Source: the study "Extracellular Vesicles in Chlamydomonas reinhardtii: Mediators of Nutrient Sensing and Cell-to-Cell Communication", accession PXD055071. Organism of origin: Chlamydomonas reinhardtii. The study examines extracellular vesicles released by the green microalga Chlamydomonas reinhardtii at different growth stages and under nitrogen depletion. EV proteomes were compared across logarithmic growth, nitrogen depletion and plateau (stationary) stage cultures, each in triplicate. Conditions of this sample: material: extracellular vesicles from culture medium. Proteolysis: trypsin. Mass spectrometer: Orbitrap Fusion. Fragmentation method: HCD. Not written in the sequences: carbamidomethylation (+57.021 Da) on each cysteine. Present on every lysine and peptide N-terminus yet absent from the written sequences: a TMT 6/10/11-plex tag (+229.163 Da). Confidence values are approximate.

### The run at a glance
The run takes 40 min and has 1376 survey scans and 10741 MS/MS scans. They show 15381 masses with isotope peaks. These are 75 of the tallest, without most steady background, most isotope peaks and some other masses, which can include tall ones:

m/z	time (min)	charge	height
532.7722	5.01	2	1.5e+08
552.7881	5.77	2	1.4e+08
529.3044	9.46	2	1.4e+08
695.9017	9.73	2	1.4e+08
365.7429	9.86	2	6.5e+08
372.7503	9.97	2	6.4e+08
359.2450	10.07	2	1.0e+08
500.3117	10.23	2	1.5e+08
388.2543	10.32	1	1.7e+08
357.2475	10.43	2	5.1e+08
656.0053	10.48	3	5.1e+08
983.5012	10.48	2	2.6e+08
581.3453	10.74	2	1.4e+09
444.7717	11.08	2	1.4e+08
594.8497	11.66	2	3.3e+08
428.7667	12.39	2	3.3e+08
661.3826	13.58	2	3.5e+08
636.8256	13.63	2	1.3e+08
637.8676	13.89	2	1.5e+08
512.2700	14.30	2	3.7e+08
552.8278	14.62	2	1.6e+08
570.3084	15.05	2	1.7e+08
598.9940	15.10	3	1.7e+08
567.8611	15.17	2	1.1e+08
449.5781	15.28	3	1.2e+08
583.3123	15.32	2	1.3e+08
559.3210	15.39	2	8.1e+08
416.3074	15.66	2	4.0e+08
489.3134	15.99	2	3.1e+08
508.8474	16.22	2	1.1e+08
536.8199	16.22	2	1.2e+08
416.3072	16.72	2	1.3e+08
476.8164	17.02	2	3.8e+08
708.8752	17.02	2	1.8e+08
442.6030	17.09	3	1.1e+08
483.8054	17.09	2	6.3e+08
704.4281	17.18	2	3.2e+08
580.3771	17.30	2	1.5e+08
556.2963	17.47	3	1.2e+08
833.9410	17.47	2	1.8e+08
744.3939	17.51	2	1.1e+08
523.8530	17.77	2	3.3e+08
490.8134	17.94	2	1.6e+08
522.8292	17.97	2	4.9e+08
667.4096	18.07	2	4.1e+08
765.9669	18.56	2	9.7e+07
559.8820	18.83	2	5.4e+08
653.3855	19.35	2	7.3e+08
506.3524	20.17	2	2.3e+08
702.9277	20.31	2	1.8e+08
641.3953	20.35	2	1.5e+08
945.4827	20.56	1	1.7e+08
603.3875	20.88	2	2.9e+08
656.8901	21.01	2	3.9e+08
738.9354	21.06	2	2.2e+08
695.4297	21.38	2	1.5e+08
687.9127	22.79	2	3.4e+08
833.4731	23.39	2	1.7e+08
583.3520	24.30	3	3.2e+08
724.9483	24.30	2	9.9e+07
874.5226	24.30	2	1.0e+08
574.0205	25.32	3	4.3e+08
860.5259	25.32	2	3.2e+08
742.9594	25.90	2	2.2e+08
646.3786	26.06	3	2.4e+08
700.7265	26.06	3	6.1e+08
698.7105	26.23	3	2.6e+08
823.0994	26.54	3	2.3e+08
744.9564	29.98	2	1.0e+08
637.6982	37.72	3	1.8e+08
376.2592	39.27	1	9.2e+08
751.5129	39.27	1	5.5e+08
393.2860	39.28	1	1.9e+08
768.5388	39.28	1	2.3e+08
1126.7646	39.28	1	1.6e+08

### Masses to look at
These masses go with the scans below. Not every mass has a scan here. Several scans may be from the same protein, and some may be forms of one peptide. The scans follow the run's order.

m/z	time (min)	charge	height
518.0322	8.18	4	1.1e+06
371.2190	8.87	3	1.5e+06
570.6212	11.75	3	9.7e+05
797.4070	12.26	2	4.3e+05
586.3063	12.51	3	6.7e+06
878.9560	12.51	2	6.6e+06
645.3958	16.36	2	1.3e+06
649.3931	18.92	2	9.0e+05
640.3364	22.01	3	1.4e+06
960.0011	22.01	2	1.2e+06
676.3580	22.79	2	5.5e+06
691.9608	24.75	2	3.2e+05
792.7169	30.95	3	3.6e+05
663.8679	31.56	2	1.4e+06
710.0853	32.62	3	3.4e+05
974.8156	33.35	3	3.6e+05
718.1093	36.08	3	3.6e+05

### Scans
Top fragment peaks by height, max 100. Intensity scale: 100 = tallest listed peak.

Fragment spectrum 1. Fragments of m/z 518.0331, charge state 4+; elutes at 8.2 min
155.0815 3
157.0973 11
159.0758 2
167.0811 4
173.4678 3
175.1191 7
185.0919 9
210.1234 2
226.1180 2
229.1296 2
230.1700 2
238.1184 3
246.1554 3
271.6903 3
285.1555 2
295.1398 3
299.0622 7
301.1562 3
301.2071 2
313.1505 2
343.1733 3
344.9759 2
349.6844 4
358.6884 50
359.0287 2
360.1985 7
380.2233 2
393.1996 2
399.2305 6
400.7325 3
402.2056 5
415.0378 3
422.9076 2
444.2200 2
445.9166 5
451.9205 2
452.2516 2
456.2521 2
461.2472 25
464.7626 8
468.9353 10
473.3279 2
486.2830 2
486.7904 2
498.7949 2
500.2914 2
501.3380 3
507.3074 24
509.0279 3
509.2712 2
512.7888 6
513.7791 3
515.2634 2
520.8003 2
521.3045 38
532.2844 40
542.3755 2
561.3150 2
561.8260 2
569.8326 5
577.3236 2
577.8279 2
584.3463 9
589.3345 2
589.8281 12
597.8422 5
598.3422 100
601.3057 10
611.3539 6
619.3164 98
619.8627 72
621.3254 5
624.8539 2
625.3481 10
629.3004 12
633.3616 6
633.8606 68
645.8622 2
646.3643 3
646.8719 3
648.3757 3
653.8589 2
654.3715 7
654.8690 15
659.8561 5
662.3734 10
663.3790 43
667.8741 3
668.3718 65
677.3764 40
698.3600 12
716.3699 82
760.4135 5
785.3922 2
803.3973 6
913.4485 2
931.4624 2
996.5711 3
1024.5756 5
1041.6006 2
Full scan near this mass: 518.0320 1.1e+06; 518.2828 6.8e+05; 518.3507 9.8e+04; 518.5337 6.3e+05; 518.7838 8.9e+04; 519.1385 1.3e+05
Top candidate: RREEAGLPGASPSATNAR
Certainty: very high, 99%
Other possibilities: none
Peak assignments: 175.1191 is y1+ | 246.1554 is y2+ | 360.1985 is y3+ | 461.2472 is y4+ | 532.2844 is y5+ | 619.3164 is y6+ | 716.3699 is y7+ | 358.6884 is y7++ | 803.3973 is y8+ | 402.2056 is y8++ | 931.4624 is y10+ | 542.3755 is b2+ | 271.6903 is b2++ | 400.7325 is b4++ | 464.7626 is b6++ | 1041.6006 is b7+ | 521.3045 is b7++ | 569.8326 is b8++ | 380.2233 is b8+++ | 598.3422 is b9++ | 399.2305 is b9+++ | 633.8606 is b10++ | 422.9076 is b10+++ | 677.3764 is b11++ | 451.9205 is b11+++ | 229.1296 is y2-NH3+ | 343.1733 is y3-NH3+ | 444.2200 is y4-NH3+ | 515.2634 is y5-NH3+ | 601.3057 is y6-H2O+ | 301.1562 is y6-H2O++ | 698.3600 is y7-H2O+ | 349.6844 is y7-H2O++ | 785.3922 is y8-H2O+ | 393.1996 is y8-H2O++ | 913.4485 is y10-H2O+ | 456.2521 is b6-NH3++ | 1024.5756 is b7-NH3+ | 512.7888 is b7-NH3++ | 561.3150 is b8-NH3++ | 589.3345 is b9-H2O++ | 589.8281 is b9-NH3++ | 624.8539 is b10-H2O++ | 625.3481 is b10-NH3++ | 668.3718 is b11-H2O++ | 760.4135 is b13-H2O++ | 513.7791 is parent-NH3++++ | 155.0815 is internal PG | 157.0973 is internal SP-CO | 159.0758 is internal AS | 167.0811 is internal SP-H2O | 185.0919 is internal SP | 226.1180 is internal PGA | 313.1505 is internal PGAS | 230.1700 is tag ion | 452.2516 is b11+++ M+1

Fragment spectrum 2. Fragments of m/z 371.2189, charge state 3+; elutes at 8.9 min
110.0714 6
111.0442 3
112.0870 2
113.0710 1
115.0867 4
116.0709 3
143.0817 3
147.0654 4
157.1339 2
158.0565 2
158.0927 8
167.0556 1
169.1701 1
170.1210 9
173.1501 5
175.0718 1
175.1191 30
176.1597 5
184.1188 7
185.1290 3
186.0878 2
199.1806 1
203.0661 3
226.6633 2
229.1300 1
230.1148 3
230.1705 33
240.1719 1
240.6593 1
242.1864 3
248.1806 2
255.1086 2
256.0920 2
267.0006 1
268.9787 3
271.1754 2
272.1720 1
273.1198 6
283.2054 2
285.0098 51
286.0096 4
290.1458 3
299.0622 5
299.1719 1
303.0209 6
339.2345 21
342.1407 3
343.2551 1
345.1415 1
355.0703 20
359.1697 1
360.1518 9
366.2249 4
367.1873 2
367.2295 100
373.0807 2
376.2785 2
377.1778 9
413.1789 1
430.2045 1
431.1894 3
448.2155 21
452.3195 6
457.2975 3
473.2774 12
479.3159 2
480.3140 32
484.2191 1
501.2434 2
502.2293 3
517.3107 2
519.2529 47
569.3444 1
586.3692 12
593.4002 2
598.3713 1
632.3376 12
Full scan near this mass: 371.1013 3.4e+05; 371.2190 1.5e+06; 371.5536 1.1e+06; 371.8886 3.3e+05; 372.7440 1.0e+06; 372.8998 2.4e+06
Top candidate: HILAASDR
Certainty: very high, 99%
Other possibilities: none
Peak assignments: 175.1191 is y1+ | 290.1458 is y2+ | 377.1778 is y3+ | 448.2155 is y4+ | 519.2529 is y5+ | 632.3376 is y6+ | 367.2295 is b1+ | 184.1188 is b1++ | 480.3140 is b2+ | 240.6593 is b2++ | 593.4002 is b3+ | 158.0927 is y1-NH3+ | 273.1198 is y2-NH3+ | 359.1697 is y3-H2O+ | 360.1518 is y3-NH3+ | 430.2045 is y4-H2O+ | 431.1894 is y4-NH3+ | 501.2434 is y5-H2O+ | 502.2293 is y5-NH3+ | 339.2345 is a1+ | 452.3195 is a2+ | 115.0867 is internal AA-CO | 143.0817 is internal AA | 157.1339 is internal LA-CO | 175.0718 is internal SD-CO | 185.1290 is internal LA | 203.0661 is internal SD | 230.1148 is internal AAS | 345.1415 is internal AASD | 110.0714 is H immonium | 112.0870 is R-NH3 immonium | 230.1705 is tag ion

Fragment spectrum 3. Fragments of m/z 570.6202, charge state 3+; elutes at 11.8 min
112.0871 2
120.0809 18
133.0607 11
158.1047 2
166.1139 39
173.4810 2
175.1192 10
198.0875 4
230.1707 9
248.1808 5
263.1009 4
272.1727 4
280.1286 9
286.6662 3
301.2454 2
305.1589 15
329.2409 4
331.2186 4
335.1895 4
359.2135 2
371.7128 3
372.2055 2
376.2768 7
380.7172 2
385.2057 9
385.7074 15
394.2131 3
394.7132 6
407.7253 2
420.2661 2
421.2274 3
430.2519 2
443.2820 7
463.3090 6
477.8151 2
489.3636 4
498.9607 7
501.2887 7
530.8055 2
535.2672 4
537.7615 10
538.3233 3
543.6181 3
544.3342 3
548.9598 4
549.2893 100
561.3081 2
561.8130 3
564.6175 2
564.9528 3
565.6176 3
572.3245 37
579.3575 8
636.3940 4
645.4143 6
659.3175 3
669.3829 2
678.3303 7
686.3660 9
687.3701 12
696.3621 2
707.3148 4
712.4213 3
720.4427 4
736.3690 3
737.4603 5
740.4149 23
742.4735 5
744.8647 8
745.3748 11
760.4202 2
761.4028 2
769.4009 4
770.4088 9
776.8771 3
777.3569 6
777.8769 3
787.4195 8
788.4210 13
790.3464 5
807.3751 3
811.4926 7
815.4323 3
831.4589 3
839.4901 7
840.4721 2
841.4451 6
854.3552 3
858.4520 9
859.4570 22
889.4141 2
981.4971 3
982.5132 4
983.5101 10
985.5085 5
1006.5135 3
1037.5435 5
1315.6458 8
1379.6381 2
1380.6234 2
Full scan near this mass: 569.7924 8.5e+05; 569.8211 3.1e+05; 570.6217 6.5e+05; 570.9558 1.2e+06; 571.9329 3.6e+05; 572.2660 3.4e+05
Top candidate: VNEPAVM(+15.99)DYDRR
Certainty: very high, 99%
Other possibilities: none
Peak assignments: 175.1192 is y1+ | 331.2186 is y2+ | 166.1139 is y2++ | 305.1589 is y4++ | 329.2409 is b1+ | 443.2820 is b2+ | 572.3245 is b3+ | 669.3829 is b4+ | 740.4149 is b5+ | 839.4901 is b6+ | 1379.6381 is b10+ | 707.3148 is y5-NH3+ | 807.3751 is y6-CH4SO+ | 854.3552 is y6-NH3+ | 1037.5435 is b8-CH4SO+ | 1315.6458 is b10-CH4SO+ | 301.2454 is a1+ | 544.3342 is a3+ | 712.4213 is a5+ | 811.4926 is a6+ | 549.2893 is parent-CH4SO+++ | 564.6175 is parent-H2O+++ | 112.0871 is R-NH3 immonium | 230.1707 is tag ion | 564.9528 is parent-H2O+++ M+1

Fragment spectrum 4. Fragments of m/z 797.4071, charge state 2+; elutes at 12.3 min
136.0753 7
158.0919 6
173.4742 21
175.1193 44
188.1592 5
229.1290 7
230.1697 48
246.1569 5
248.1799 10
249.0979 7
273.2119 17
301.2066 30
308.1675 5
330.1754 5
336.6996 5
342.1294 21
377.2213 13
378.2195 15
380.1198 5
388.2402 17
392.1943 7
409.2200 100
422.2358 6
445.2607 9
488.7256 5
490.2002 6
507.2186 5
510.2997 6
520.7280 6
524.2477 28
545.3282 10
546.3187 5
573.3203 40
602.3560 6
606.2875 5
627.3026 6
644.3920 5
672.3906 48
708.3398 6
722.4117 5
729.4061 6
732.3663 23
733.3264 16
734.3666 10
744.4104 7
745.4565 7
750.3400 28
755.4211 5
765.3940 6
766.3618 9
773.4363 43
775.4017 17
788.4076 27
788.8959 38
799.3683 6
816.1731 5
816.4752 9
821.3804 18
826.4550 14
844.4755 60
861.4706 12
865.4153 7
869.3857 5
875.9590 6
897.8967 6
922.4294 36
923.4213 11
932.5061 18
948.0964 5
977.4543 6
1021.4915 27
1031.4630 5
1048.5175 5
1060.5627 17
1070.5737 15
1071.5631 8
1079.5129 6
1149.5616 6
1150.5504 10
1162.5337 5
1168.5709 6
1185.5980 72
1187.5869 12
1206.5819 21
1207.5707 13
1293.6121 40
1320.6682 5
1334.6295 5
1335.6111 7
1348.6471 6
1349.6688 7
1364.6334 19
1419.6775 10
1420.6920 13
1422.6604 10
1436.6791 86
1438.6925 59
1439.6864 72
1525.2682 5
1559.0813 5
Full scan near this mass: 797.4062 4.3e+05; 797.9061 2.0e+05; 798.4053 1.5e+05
Top candidate: ASGQVTAPEDYAR
Certainty: very high, 99%
Other possibilities: none
Peak assignments: 175.1193 is y1+ | 246.1569 is y2+ | 409.2200 is y3+ | 524.2477 is y4+ | 750.3400 is y6+ | 821.3804 is y7+ | 922.4294 is y8+ | 1021.4915 is y9+ | 1149.5616 is y10+ | 1206.5819 is y11+ | 1293.6121 is y12+ | 301.2066 is b1+ | 388.2402 is b2+ | 445.2607 is b3+ | 573.3203 is b4+ | 672.3906 is b5+ | 773.4363 is b6+ | 844.4755 is b7+ | 1070.5737 is b9+ | 1185.5980 is b10+ | 1348.6471 is b11+ | 158.0919 is y1-NH3+ | 229.1290 is y2-NH3+ | 392.1943 is y3-NH3+ | 507.2186 is y4-NH3+ | 755.4211 is b6-H2O+ | 826.4550 is b7-H2O+ | 1168.5709 is b10-NH3+ | 273.2119 is a1+ | 545.3282 is a4+ | 644.3920 is a5+ | 816.4752 is a7+ | 1320.6682 is a11+ | 788.4076 is parent-H2O++ | 788.8959 is parent-NH3++ | 342.1294 is internal PED | 136.0753 is Y immonium | 230.1697 is tag ion

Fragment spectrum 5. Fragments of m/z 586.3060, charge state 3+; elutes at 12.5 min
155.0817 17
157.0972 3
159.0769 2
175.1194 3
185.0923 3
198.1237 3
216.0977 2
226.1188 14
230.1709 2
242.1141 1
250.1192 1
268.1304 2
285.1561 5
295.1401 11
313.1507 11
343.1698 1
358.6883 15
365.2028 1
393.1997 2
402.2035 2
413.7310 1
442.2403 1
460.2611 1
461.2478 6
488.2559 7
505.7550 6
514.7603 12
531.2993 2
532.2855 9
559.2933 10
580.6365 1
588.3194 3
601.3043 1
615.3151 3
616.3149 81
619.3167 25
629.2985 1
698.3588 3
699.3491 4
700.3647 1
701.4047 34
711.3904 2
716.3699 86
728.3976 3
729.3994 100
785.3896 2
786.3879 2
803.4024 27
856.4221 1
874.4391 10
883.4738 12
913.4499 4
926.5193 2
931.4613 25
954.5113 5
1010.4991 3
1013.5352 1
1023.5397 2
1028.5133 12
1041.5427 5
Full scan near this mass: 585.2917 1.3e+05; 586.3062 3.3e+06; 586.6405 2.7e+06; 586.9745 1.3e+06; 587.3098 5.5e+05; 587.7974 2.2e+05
Against scan 1, this peptide measures about 312.21 Da lighter. Recurring here: scan 1's y4+, y5+, y6+, y7+, y7++, y8+, y8++ and y10+. Shifted by that mass: scan 1's b7+ to 729.3994 (b5+ here).
Top candidate: EEAGLPGASPSATNAR
Certainty: very high, 99%
Other possibilities: none
Peak assignments: 175.1194 is y1+ | 461.2478 is y4+ | 532.2855 is y5+ | 619.3167 is y6+ | 716.3699 is y7+ | 358.6883 is y7++ | 803.4024 is y8+ | 402.2035 is y8++ | 874.4391 is y9+ | 931.4613 is y10+ | 1028.5133 is y11+ | 514.7603 is y11++ | 488.2559 is b2+ | 559.2933 is b3+ | 616.3149 is b4+ | 729.3994 is b5+ | 883.4738 is b7+ | 954.5113 is b8+ | 1041.5427 is b9+ | 343.1698 is y3-NH3+ | 601.3043 is y6-H2O+ | 698.3588 is y7-H2O+ | 699.3491 is y7-NH3+ | 785.3896 is y8-H2O+ | 393.1997 is y8-H2O++ | 856.4221 is y9-H2O+ | 913.4499 is y10-H2O+ | 1010.4991 is y11-H2O+ | 505.7550 is y11-H2O++ | 711.3904 is b5-H2O+ | 1023.5397 is b9-H2O+ | 460.2611 is a2+ | 531.2993 is a3+ | 588.3194 is a4+ | 701.4047 is a5+ | 926.5193 is a8+ | 580.6365 is parent-NH3+++ | 155.0817 is internal PG | 157.0972 is internal SP-CO | 159.0769 is internal AS | 185.0923 is internal SP | 216.0977 is internal TN | 226.1188 is internal PGA | 313.1507 is internal PGAS | 230.1709 is tag ion

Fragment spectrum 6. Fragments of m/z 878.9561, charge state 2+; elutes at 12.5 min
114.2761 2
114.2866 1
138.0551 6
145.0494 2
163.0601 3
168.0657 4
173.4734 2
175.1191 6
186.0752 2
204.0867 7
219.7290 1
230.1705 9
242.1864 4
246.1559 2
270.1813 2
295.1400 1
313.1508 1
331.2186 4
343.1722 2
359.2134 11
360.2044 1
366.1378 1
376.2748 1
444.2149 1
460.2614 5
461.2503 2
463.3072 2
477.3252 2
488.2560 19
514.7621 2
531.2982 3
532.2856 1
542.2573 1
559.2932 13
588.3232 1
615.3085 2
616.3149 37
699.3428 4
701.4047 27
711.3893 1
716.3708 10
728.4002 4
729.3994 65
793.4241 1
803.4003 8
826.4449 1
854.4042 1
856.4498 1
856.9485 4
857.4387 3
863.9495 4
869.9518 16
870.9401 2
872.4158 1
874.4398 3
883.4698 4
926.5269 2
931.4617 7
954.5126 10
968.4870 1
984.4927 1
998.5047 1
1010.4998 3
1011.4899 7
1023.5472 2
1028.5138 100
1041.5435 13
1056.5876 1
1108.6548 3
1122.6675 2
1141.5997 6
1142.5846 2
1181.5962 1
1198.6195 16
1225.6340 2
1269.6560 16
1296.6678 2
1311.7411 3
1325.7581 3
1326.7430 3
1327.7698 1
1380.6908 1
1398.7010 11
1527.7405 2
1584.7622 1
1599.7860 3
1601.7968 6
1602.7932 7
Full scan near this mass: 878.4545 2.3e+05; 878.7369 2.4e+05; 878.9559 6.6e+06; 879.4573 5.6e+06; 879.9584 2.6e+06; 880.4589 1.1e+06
The same neutral mass as scan 5, at another charge and at about the same time. Recurring here: scan 5's y4+, y5+, y7+, y8+, y9+, y10+, y11+ and y11++.
Top candidate: EEAGLPGASPSATNAR
Certainty: very high, 99%
Other possibilities: none
Peak assignments: 175.1191 is y1+ | 246.1559 is y2+ | 461.2503 is y4+ | 532.2856 is y5+ | 716.3708 is y7+ | 803.4003 is y8+ | 874.4398 is y9+ | 931.4617 is y10+ | 1028.5138 is y11+ | 514.7621 is y11++ | 1141.5997 is y12+ | 1198.6195 is y13+ | 1269.6560 is y14+ | 1398.7010 is y15+ | 359.2134 is b1+ | 488.2560 is b2+ | 559.2932 is b3+ | 616.3149 is b4+ | 729.3994 is b5+ | 826.4449 is b6+ | 883.4698 is b7+ | 954.5126 is b8+ | 1041.5435 is b9+ | 1225.6340 is b11+ | 1296.6678 is b12+ | 343.1722 is y3-NH3+ | 699.3428 is y7-NH3+ | 1010.4998 is y11-H2O+ | 1011.4899 is y11-NH3+ | 1181.5962 is y13-NH3+ | 1380.6908 is y15-H2O+ | 711.3893 is b5-H2O+ | 331.2186 is a1+ | 460.2614 is a2+ | 531.2982 is a3+ | 588.3232 is a4+ | 701.4047 is a5+ | 869.9518 is parent-H2O++ | 313.1508 is internal PGAS | 542.2573 is internal PSATNA | 230.1705 is tag ion

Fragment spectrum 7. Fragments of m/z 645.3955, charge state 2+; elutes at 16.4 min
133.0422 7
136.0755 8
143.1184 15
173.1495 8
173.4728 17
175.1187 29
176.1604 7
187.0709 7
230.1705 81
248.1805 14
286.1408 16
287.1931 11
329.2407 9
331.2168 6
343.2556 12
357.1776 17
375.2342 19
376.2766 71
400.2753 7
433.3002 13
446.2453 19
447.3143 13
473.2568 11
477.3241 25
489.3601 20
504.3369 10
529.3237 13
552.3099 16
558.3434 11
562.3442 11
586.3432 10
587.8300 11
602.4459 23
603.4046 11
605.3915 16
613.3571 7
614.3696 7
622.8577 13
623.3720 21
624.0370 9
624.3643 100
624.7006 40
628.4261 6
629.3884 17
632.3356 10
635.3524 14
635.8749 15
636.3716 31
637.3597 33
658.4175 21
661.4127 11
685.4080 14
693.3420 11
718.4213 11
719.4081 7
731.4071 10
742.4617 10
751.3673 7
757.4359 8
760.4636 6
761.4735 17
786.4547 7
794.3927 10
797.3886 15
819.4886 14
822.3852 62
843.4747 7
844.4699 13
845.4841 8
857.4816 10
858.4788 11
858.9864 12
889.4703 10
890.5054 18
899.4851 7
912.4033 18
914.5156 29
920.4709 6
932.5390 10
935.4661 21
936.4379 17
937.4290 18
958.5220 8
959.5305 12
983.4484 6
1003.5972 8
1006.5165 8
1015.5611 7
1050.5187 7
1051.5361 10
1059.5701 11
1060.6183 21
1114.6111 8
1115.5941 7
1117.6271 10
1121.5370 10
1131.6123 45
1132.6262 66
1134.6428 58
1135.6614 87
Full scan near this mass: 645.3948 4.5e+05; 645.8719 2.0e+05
Top candidate: GLEGVTGAK
Certainty: high, 90%
Other possibilities: none
Peak assignments: 376.2766 is y1+ | 447.3143 is y2+ | 504.3369 is y3+ | 605.3915 is y4+ | 761.4735 is y6+ | 890.5054 is y7+ | 1003.5972 is y8+ | 287.1931 is b1+ | 400.2753 is b2+ | 529.3237 is b3+ | 586.3432 is b4+ | 685.4080 is b5+ | 786.4547 is b6+ | 843.4747 is b7+ | 914.5156 is b8+ | 558.3434 is a4+ | 230.1705 is tag ion

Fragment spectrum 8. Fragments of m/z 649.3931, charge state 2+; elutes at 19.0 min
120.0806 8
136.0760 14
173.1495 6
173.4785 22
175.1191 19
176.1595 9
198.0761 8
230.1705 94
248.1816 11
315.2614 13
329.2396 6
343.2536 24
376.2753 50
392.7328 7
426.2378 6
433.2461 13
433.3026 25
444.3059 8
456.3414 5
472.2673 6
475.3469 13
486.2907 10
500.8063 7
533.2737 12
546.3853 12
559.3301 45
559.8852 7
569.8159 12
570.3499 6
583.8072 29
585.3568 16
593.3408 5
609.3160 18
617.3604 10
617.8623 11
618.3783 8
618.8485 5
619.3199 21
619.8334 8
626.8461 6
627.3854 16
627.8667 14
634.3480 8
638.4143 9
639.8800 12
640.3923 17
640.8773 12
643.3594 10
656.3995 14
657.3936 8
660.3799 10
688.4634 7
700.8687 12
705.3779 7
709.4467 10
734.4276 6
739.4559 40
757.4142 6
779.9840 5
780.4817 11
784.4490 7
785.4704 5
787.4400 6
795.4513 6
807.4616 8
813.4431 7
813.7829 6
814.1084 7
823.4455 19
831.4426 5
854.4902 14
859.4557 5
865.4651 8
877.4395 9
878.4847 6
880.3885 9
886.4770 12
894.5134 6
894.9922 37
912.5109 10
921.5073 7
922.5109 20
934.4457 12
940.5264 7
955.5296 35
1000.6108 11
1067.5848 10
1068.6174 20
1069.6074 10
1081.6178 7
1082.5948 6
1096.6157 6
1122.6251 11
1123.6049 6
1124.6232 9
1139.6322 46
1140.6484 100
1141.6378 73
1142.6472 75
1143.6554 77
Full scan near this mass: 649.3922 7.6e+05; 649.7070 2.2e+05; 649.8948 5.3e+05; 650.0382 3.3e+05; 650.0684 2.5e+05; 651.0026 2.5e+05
Top candidate: LTDTYVK
Certainty: very high, 99%
Other possibilities: none
Peak assignments: 376.2753 is y1+ | 475.3469 is y2+ | 638.4143 is y3+ | 739.4559 is y4+ | 854.4902 is y5+ | 955.5296 is y6+ | 343.2536 is b1+ | 444.3059 is b2+ | 559.3301 is b3+ | 660.3799 is b4+ | 823.4455 is b5+ | 922.5109 is b6+ | 315.2614 is a1+ | 795.4513 is a5+ | 894.5134 is a6+ | 640.3923 is parent-H2O++ | 640.8773 is parent-NH3++ | 136.0760 is Y immonium | 230.1705 is tag ion

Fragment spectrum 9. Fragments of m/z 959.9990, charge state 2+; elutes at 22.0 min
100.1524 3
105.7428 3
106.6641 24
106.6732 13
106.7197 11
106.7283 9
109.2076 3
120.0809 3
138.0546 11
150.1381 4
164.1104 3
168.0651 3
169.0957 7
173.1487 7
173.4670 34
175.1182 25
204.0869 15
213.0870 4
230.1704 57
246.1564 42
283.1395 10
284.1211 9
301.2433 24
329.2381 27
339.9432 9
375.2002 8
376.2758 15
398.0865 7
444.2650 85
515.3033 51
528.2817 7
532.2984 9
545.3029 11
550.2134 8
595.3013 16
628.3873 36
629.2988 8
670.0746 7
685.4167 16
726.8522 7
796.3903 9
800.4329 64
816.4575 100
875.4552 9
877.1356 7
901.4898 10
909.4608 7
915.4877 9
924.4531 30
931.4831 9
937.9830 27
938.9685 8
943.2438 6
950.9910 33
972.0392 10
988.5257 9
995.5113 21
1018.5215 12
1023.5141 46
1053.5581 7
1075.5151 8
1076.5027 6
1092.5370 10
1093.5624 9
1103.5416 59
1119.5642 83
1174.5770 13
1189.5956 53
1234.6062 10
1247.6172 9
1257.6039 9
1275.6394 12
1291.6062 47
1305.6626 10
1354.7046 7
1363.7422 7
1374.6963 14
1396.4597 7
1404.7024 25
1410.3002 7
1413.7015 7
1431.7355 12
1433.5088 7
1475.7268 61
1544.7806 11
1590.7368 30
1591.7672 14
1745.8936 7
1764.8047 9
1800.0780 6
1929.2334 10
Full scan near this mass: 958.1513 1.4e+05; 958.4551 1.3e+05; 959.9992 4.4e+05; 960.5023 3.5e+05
Top candidate: VDALGDTSDATVGIEAR
Certainty: very high, 99%
Other possibilities: none
Peak assignments: 175.1182 is y1+ | 246.1564 is y2+ | 375.2002 is y3+ | 545.3029 is y5+ | 816.4575 is y8+ | 931.4831 is y9+ | 1018.5215 is y10+ | 1119.5642 is y11+ | 1234.6062 is y12+ | 1291.6062 is y13+ | 1404.7024 is y14+ | 1475.7268 is y15+ | 1590.7368 is y16+ | 329.2381 is b1+ | 444.2650 is b2+ | 515.3033 is b3+ | 628.3873 is b4+ | 685.4167 is b5+ | 800.4329 is b6+ | 901.4898 is b7+ | 988.5257 is b8+ | 1103.5416 is b9+ | 1174.5770 is b10+ | 1275.6394 is b11+ | 1374.6963 is b12+ | 1431.7355 is b13+ | 1544.7806 is b14+ | 528.2817 is y5-NH3+ | 1257.6039 is b11-H2O+ | 1413.7015 is b13-H2O+ | 301.2433 is a1+ | 950.9910 is parent-H2O++ | 230.1704 is tag ion

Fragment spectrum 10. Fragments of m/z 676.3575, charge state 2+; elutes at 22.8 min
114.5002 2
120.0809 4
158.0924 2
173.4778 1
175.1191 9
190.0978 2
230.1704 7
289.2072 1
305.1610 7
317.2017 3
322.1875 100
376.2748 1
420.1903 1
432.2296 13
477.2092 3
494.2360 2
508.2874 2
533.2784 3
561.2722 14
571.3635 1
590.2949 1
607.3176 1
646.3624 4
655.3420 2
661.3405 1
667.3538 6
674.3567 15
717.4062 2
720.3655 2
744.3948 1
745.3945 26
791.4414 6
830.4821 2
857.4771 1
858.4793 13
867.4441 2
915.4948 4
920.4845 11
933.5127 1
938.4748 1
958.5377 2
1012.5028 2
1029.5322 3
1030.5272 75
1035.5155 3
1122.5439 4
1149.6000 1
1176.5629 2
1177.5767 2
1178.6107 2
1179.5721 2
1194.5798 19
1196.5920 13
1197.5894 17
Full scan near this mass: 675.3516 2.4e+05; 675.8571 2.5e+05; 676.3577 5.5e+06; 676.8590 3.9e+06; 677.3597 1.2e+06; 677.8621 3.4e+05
Top candidate: SDEIAIGDFR
Certainty: very high, 99%
Other possibilities: none
Peak assignments: 175.1191 is y1+ | 322.1875 is y2+ | 494.2360 is y4+ | 607.3176 is y5+ | 791.4414 is y7+ | 920.4845 is y8+ | 1035.5155 is y9+ | 317.2017 is b1+ | 432.2296 is b2+ | 561.2722 is b3+ | 674.3567 is b4+ | 745.3945 is b5+ | 858.4793 is b6+ | 915.4948 is b7+ | 1030.5272 is b8+ | 158.0924 is y1-NH3+ | 305.1610 is y2-NH3+ | 420.1903 is y3-NH3+ | 477.2092 is y4-NH3+ | 590.2949 is y5-NH3+ | 289.2072 is a1+ | 533.2784 is a3+ | 646.3624 is a4+ | 830.4821 is a6+ | 667.3538 is parent-H2O++ | 120.0809 is F immonium | 230.1704 is tag ion

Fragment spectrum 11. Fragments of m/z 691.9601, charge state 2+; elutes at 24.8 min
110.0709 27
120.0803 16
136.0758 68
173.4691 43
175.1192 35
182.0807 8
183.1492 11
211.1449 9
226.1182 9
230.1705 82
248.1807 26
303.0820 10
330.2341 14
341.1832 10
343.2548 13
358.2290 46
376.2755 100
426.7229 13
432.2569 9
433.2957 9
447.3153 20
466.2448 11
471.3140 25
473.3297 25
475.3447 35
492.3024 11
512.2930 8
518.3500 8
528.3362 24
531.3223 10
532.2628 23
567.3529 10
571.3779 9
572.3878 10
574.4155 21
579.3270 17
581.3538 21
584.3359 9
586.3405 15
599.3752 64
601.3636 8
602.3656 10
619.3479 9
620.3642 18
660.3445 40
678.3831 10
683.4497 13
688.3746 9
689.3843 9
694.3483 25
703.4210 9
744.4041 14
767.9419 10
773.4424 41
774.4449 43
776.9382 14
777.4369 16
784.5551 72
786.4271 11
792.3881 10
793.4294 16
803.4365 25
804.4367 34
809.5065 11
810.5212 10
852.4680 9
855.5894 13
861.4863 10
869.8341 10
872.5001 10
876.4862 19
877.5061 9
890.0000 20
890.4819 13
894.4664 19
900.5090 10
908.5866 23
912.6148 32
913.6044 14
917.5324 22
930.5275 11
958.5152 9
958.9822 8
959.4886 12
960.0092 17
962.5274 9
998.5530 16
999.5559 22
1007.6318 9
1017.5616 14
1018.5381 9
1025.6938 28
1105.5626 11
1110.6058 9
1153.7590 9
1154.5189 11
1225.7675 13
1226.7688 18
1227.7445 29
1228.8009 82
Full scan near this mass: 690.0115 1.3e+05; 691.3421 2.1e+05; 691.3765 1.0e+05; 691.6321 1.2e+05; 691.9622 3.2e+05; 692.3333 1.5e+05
Top candidate: QLGAPIVVK
Certainty: very high, 99%
Other possibilities: none
Peak assignments: 376.2755 is y1+ | 475.3447 is y2+ | 574.4155 is y3+ | 784.5551 is y5+ | 855.5894 is y6+ | 912.6148 is y7+ | 1025.6938 is y8+ | 358.2290 is b1+ | 471.3140 is b2+ | 528.3362 is b3+ | 599.3752 is b4+ | 809.5065 is b6+ | 908.5866 is b7+ | 1007.6318 is b8+ | 581.3538 is b4-H2O+ | 330.2341 is a1+ | 571.3779 is a4+ | 683.4497 is parent-NH3++ | 226.1182 is internal GAP | 230.1705 is tag ion

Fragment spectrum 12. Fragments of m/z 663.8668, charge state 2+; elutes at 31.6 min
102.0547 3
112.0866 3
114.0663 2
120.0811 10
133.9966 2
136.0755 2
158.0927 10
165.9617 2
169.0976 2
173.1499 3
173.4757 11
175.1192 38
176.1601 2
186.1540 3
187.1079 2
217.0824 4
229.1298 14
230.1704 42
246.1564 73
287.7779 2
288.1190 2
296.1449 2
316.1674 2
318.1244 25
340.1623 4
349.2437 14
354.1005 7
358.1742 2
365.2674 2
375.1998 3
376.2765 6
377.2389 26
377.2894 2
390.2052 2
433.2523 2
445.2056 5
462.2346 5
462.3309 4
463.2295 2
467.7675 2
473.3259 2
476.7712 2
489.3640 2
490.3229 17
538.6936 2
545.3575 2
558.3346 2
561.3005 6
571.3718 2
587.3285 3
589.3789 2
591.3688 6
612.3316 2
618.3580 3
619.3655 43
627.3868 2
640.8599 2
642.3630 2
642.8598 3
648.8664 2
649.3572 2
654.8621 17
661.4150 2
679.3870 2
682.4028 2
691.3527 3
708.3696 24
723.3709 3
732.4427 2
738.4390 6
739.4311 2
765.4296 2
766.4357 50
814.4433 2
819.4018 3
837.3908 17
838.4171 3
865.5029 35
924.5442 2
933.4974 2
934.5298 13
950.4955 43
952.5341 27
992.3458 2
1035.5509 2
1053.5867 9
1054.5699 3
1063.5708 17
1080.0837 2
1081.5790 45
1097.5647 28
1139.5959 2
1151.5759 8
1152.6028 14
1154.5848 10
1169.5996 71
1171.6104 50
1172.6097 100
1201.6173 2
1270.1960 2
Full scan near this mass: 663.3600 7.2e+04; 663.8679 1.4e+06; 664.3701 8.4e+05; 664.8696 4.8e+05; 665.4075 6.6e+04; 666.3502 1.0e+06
Top candidate: FLEFVSEAR
Certainty: very high, 99%
Other possibilities: none
Peak assignments: 175.1192 is y1+ | 246.1564 is y2+ | 375.1998 is y3+ | 462.2346 is y4+ | 561.3005 is y5+ | 708.3696 is y6+ | 950.4955 is y8+ | 377.2389 is b1+ | 490.3229 is b2+ | 619.3655 is b3+ | 766.4357 is b4+ | 865.5029 is b5+ | 952.5341 is b6+ | 1081.5790 is b7+ | 158.0927 is y1-NH3+ | 229.1298 is y2-NH3+ | 358.1742 is y3-NH3+ | 445.2056 is y4-NH3+ | 819.4018 is y7-H2O+ | 934.5298 is b6-H2O+ | 1063.5708 is b7-H2O+ | 349.2437 is a1+ | 462.3309 is a2+ | 591.3688 is a3+ | 738.4390 is a4+ | 924.5442 is a6+ | 1053.5867 is a7+ | 654.8621 is parent-H2O++ | 169.0976 is internal VS-H2O | 187.1079 is internal VS | 217.0824 is internal SE | 288.1190 is internal SEA | 390.2052 is internal LEF | 102.0547 is E immonium | 112.0866 is R-NH3 immonium | 120.0811 is F immonium | 230.1704 is tag ion

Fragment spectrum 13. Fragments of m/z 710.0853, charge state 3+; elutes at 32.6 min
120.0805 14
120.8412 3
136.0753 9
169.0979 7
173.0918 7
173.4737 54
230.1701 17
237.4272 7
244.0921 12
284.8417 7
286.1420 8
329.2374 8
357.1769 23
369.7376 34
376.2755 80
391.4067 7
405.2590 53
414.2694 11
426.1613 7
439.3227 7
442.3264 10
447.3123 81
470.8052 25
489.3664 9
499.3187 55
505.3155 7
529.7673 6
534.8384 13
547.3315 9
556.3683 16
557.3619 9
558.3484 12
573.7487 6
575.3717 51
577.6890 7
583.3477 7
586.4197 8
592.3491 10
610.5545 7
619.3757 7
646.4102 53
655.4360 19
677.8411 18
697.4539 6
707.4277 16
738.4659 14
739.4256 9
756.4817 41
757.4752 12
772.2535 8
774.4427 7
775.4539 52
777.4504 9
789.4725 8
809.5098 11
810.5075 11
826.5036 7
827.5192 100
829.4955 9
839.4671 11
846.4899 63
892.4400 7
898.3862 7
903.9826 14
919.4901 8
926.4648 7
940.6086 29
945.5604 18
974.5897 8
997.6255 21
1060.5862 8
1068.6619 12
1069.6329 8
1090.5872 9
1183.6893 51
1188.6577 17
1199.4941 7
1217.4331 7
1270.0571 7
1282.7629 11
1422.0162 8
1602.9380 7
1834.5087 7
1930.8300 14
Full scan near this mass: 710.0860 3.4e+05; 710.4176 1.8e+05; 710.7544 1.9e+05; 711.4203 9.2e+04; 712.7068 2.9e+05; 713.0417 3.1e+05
Top candidate: VLNVTALGADVAEAQAK
Certainty: very high, 99%
Other possibilities: none
Peak assignments: 376.2755 is y1+ | 447.3123 is y2+ | 575.3717 is y3+ | 646.4102 is y4+ | 775.4539 is y5+ | 846.4899 is y6+ | 945.5604 is y7+ | 1060.5862 is y8+ | 1188.6577 is y10+ | 329.2374 is b1+ | 442.3264 is b2+ | 556.3683 is b3+ | 655.4360 is b4+ | 756.4817 is b5+ | 827.5192 is b6+ | 940.6086 is b7+ | 997.6255 is b8+ | 1068.6619 is b9+ | 1183.6893 is b10+ | 1282.7629 is b11+ | 557.3619 is y3-H2O+ | 558.3484 is y3-NH3+ | 738.4659 is b5-H2O+ | 809.5098 is b6-H2O+ | 173.0918 is internal TA | 244.0921 is internal GAD | 286.1420 is internal ADV | 357.1769 is internal LGAD | 230.1701 is tag ion | 810.5075 is b6-H2O+ M+1

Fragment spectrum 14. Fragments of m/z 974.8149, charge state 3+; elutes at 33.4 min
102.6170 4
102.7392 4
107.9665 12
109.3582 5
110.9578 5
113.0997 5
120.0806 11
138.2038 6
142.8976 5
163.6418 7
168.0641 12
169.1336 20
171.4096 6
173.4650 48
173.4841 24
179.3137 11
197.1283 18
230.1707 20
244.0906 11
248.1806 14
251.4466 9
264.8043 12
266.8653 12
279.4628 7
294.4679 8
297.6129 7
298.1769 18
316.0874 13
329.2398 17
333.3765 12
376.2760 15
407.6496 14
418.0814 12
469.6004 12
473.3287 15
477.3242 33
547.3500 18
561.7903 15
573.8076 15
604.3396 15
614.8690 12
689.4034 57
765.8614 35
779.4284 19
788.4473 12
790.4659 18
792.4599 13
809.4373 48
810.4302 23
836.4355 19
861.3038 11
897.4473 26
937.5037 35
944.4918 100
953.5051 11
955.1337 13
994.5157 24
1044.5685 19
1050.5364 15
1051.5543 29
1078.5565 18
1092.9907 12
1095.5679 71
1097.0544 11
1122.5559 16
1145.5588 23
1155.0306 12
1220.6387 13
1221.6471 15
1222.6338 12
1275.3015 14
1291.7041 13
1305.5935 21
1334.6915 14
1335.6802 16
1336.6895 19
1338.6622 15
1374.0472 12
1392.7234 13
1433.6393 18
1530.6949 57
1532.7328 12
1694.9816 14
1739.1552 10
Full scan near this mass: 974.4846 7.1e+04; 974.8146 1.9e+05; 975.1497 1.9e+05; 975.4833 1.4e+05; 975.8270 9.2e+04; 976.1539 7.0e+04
Top candidate: VFAFDQGTPVTPGACTFSSAINSYR
Certainty: very high, 99%
Other possibilities: none
Peak assignments: 897.4473 is y8+ | 1145.5588 is y10+ | 1305.5935 is y11+ | 1433.6393 is y13+ | 1530.6949 is y14+ | 765.8614 is y14++ | 329.2398 is b1+ | 547.3500 is b3+ | 809.4373 is b5+ | 937.5037 is b6+ | 994.5157 is b7+ | 1095.5679 is b8+ | 1291.7041 is b10+ | 1392.7234 is b11+ | 1078.5565 is b8-NH3+ | 298.1769 is internal TPV | 120.0806 is F immonium | 230.1707 is tag ion

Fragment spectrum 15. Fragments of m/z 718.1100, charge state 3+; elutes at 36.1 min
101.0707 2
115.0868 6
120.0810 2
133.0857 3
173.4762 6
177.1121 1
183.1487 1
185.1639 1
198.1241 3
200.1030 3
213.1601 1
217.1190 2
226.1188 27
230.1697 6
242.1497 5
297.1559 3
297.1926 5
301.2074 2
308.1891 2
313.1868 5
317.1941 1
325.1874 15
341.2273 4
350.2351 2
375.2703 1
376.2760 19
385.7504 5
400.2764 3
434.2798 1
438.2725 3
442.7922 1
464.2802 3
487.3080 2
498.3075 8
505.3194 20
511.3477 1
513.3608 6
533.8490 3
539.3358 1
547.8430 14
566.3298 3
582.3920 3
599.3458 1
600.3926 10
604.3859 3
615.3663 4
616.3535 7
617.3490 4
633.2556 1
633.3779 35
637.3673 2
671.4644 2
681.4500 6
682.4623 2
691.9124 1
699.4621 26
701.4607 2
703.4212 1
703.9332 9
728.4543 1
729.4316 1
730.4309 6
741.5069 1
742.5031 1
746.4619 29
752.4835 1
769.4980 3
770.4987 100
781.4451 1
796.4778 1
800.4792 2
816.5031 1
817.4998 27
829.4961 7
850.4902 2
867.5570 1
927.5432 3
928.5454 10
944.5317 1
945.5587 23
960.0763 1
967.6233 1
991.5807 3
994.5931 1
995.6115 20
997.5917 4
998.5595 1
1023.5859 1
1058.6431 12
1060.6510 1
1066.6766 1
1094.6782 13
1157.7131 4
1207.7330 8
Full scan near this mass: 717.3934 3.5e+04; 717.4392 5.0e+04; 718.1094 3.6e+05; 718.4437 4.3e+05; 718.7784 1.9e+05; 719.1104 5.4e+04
Top candidate: AVLSVAPQVIQAIQEK
Certainty: very high, 99%
Other possibilities: none
Peak assignments: 376.2760 is y1+ | 505.3194 is y2+ | 633.3779 is y3+ | 317.1941 is y3++ | 746.4619 is y4+ | 817.4998 is y5+ | 945.5587 is y6+ | 1058.6431 is y7+ | 1157.7131 is y8+ | 691.9124 is y10++ | 301.2074 is b1+ | 400.2764 is b2+ | 513.3608 is b3+ | 600.3926 is b4+ | 699.4621 is b5+ | 770.4987 is b6+ | 867.5570 is b7+ | 995.6115 is b8+ | 1094.6782 is b9+ | 487.3080 is y2-H2O+ | 615.3663 is y3-H2O+ | 616.3535 is y3-NH3+ | 308.1891 is y3-H2O++ | 728.4543 is y4-H2O+ | 729.4316 is y4-NH3+ | 800.4792 is y5-NH3+ | 927.5432 is y6-H2O+ | 464.2802 is y6-H2O++ | 681.4500 is b5-H2O+ | 752.4835 is b6-H2O+ | 671.4644 is a5+ | 742.5031 is a6+ | 185.1639 is internal VL-CO | 198.1241 is internal PQ-CO | 200.1030 is internal QA | 213.1601 is internal VL | 226.1188 is internal PQ | 242.1497 is internal IQ | 297.1559 is internal APQ | 313.1868 is internal IQA | 325.1874 is internal PQV | 438.2725 is internal PQVI | 566.3298 is internal PQVIQ | 637.3673 is internal PQVIQA | 101.0707 is Q immonium | 230.1697 is tag ion

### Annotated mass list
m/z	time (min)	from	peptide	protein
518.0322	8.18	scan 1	RREEAGLPGASPSATNAR	Fibrocystin-L (A0A2K3DKH4)
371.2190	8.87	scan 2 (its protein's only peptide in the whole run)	HILAASDR	Peptidase M11 gametolysin domain-containing protein (A0A2K3CYA7) (rests on one peptide)
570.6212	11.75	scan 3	VNEPAVM(+15.99)DYDRR	Protein kinase domain-containing protein (A0A2K3DWW9)
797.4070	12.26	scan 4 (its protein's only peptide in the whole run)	ASGQVTAPEDYAR	Uncharacterized protein (A0A2K3DI87) (rests on one peptide)
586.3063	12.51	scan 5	EEAGLPGASPSATNAR	Fibrocystin-L (A0A2K3DKH4)
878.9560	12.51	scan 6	EEAGLPGASPSATNAR	Fibrocystin-L (A0A2K3DKH4)
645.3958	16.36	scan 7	GLEGVTGAK	phosphoribosylamine--glycine ligase (A0A2K3CNK2)
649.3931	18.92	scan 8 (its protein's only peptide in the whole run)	LTDTYVK	Ribosome-recycling factor, chloroplastic (A0A2K3DW10) (rests on one peptide)
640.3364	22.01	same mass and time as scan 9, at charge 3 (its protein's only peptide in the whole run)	VDALGDTSDATVGIEAR	Nop domain-containing protein (A0A2K3DAI9) (rests on one peptide)
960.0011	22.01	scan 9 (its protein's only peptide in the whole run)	VDALGDTSDATVGIEAR	Nop domain-containing protein (A0A2K3DAI9) (rests on one peptide)
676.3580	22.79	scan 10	SDEIAIGDFR	Protein kinase domain-containing protein (A0A2K3DWW9)
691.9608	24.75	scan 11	QLGAPIVVK	phosphoribosylamine--glycine ligase (A0A2K3CNK2)
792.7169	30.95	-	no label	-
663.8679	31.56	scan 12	FLEFVSEAR	Uncharacterized protein (A8J091)
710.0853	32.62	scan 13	VLNVTALGADVAEAQAK	phosphoribosylamine--glycine ligase (A0A2K3CNK2)
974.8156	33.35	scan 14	VFAFDQGTPVTPGACTFSSAINSYR	Fibrocystin-L (A0A2K3DKH4)
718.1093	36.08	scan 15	AVLSVAPQVIQAIQEK	Uncharacterized protein (A8J091)

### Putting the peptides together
- Scans 1, 5, 6 and 14: 3 peptides of Fibrocystin-L (CHLRE_07g340450v5, A0A2K3DKH4). These scans cover residues 3886-3910 and 4421-4438 of its 4952 residues.
- Scans 3 and 10: 2 peptides of Protein kinase domain-containing protein (CHLRE_03g168150v5, A0A2K3DWW9). These scans cover residues 53-64 and 195-204 of its 466 residues.
- Scans 7, 11 and 13: 3 peptides of phosphoribosylamine--glycine ligase (CHLRE_18g749497v5, A0A2K3CNK2). These scans cover residues 169-177, 384-392 and 413-429 of its 461 residues.
- Scans 12 and 15: 2 peptides of Uncharacterized protein (CHLRE_09g393543v5, A8J091). These scans cover residues 159-167 and 478-493 of its 654 residues.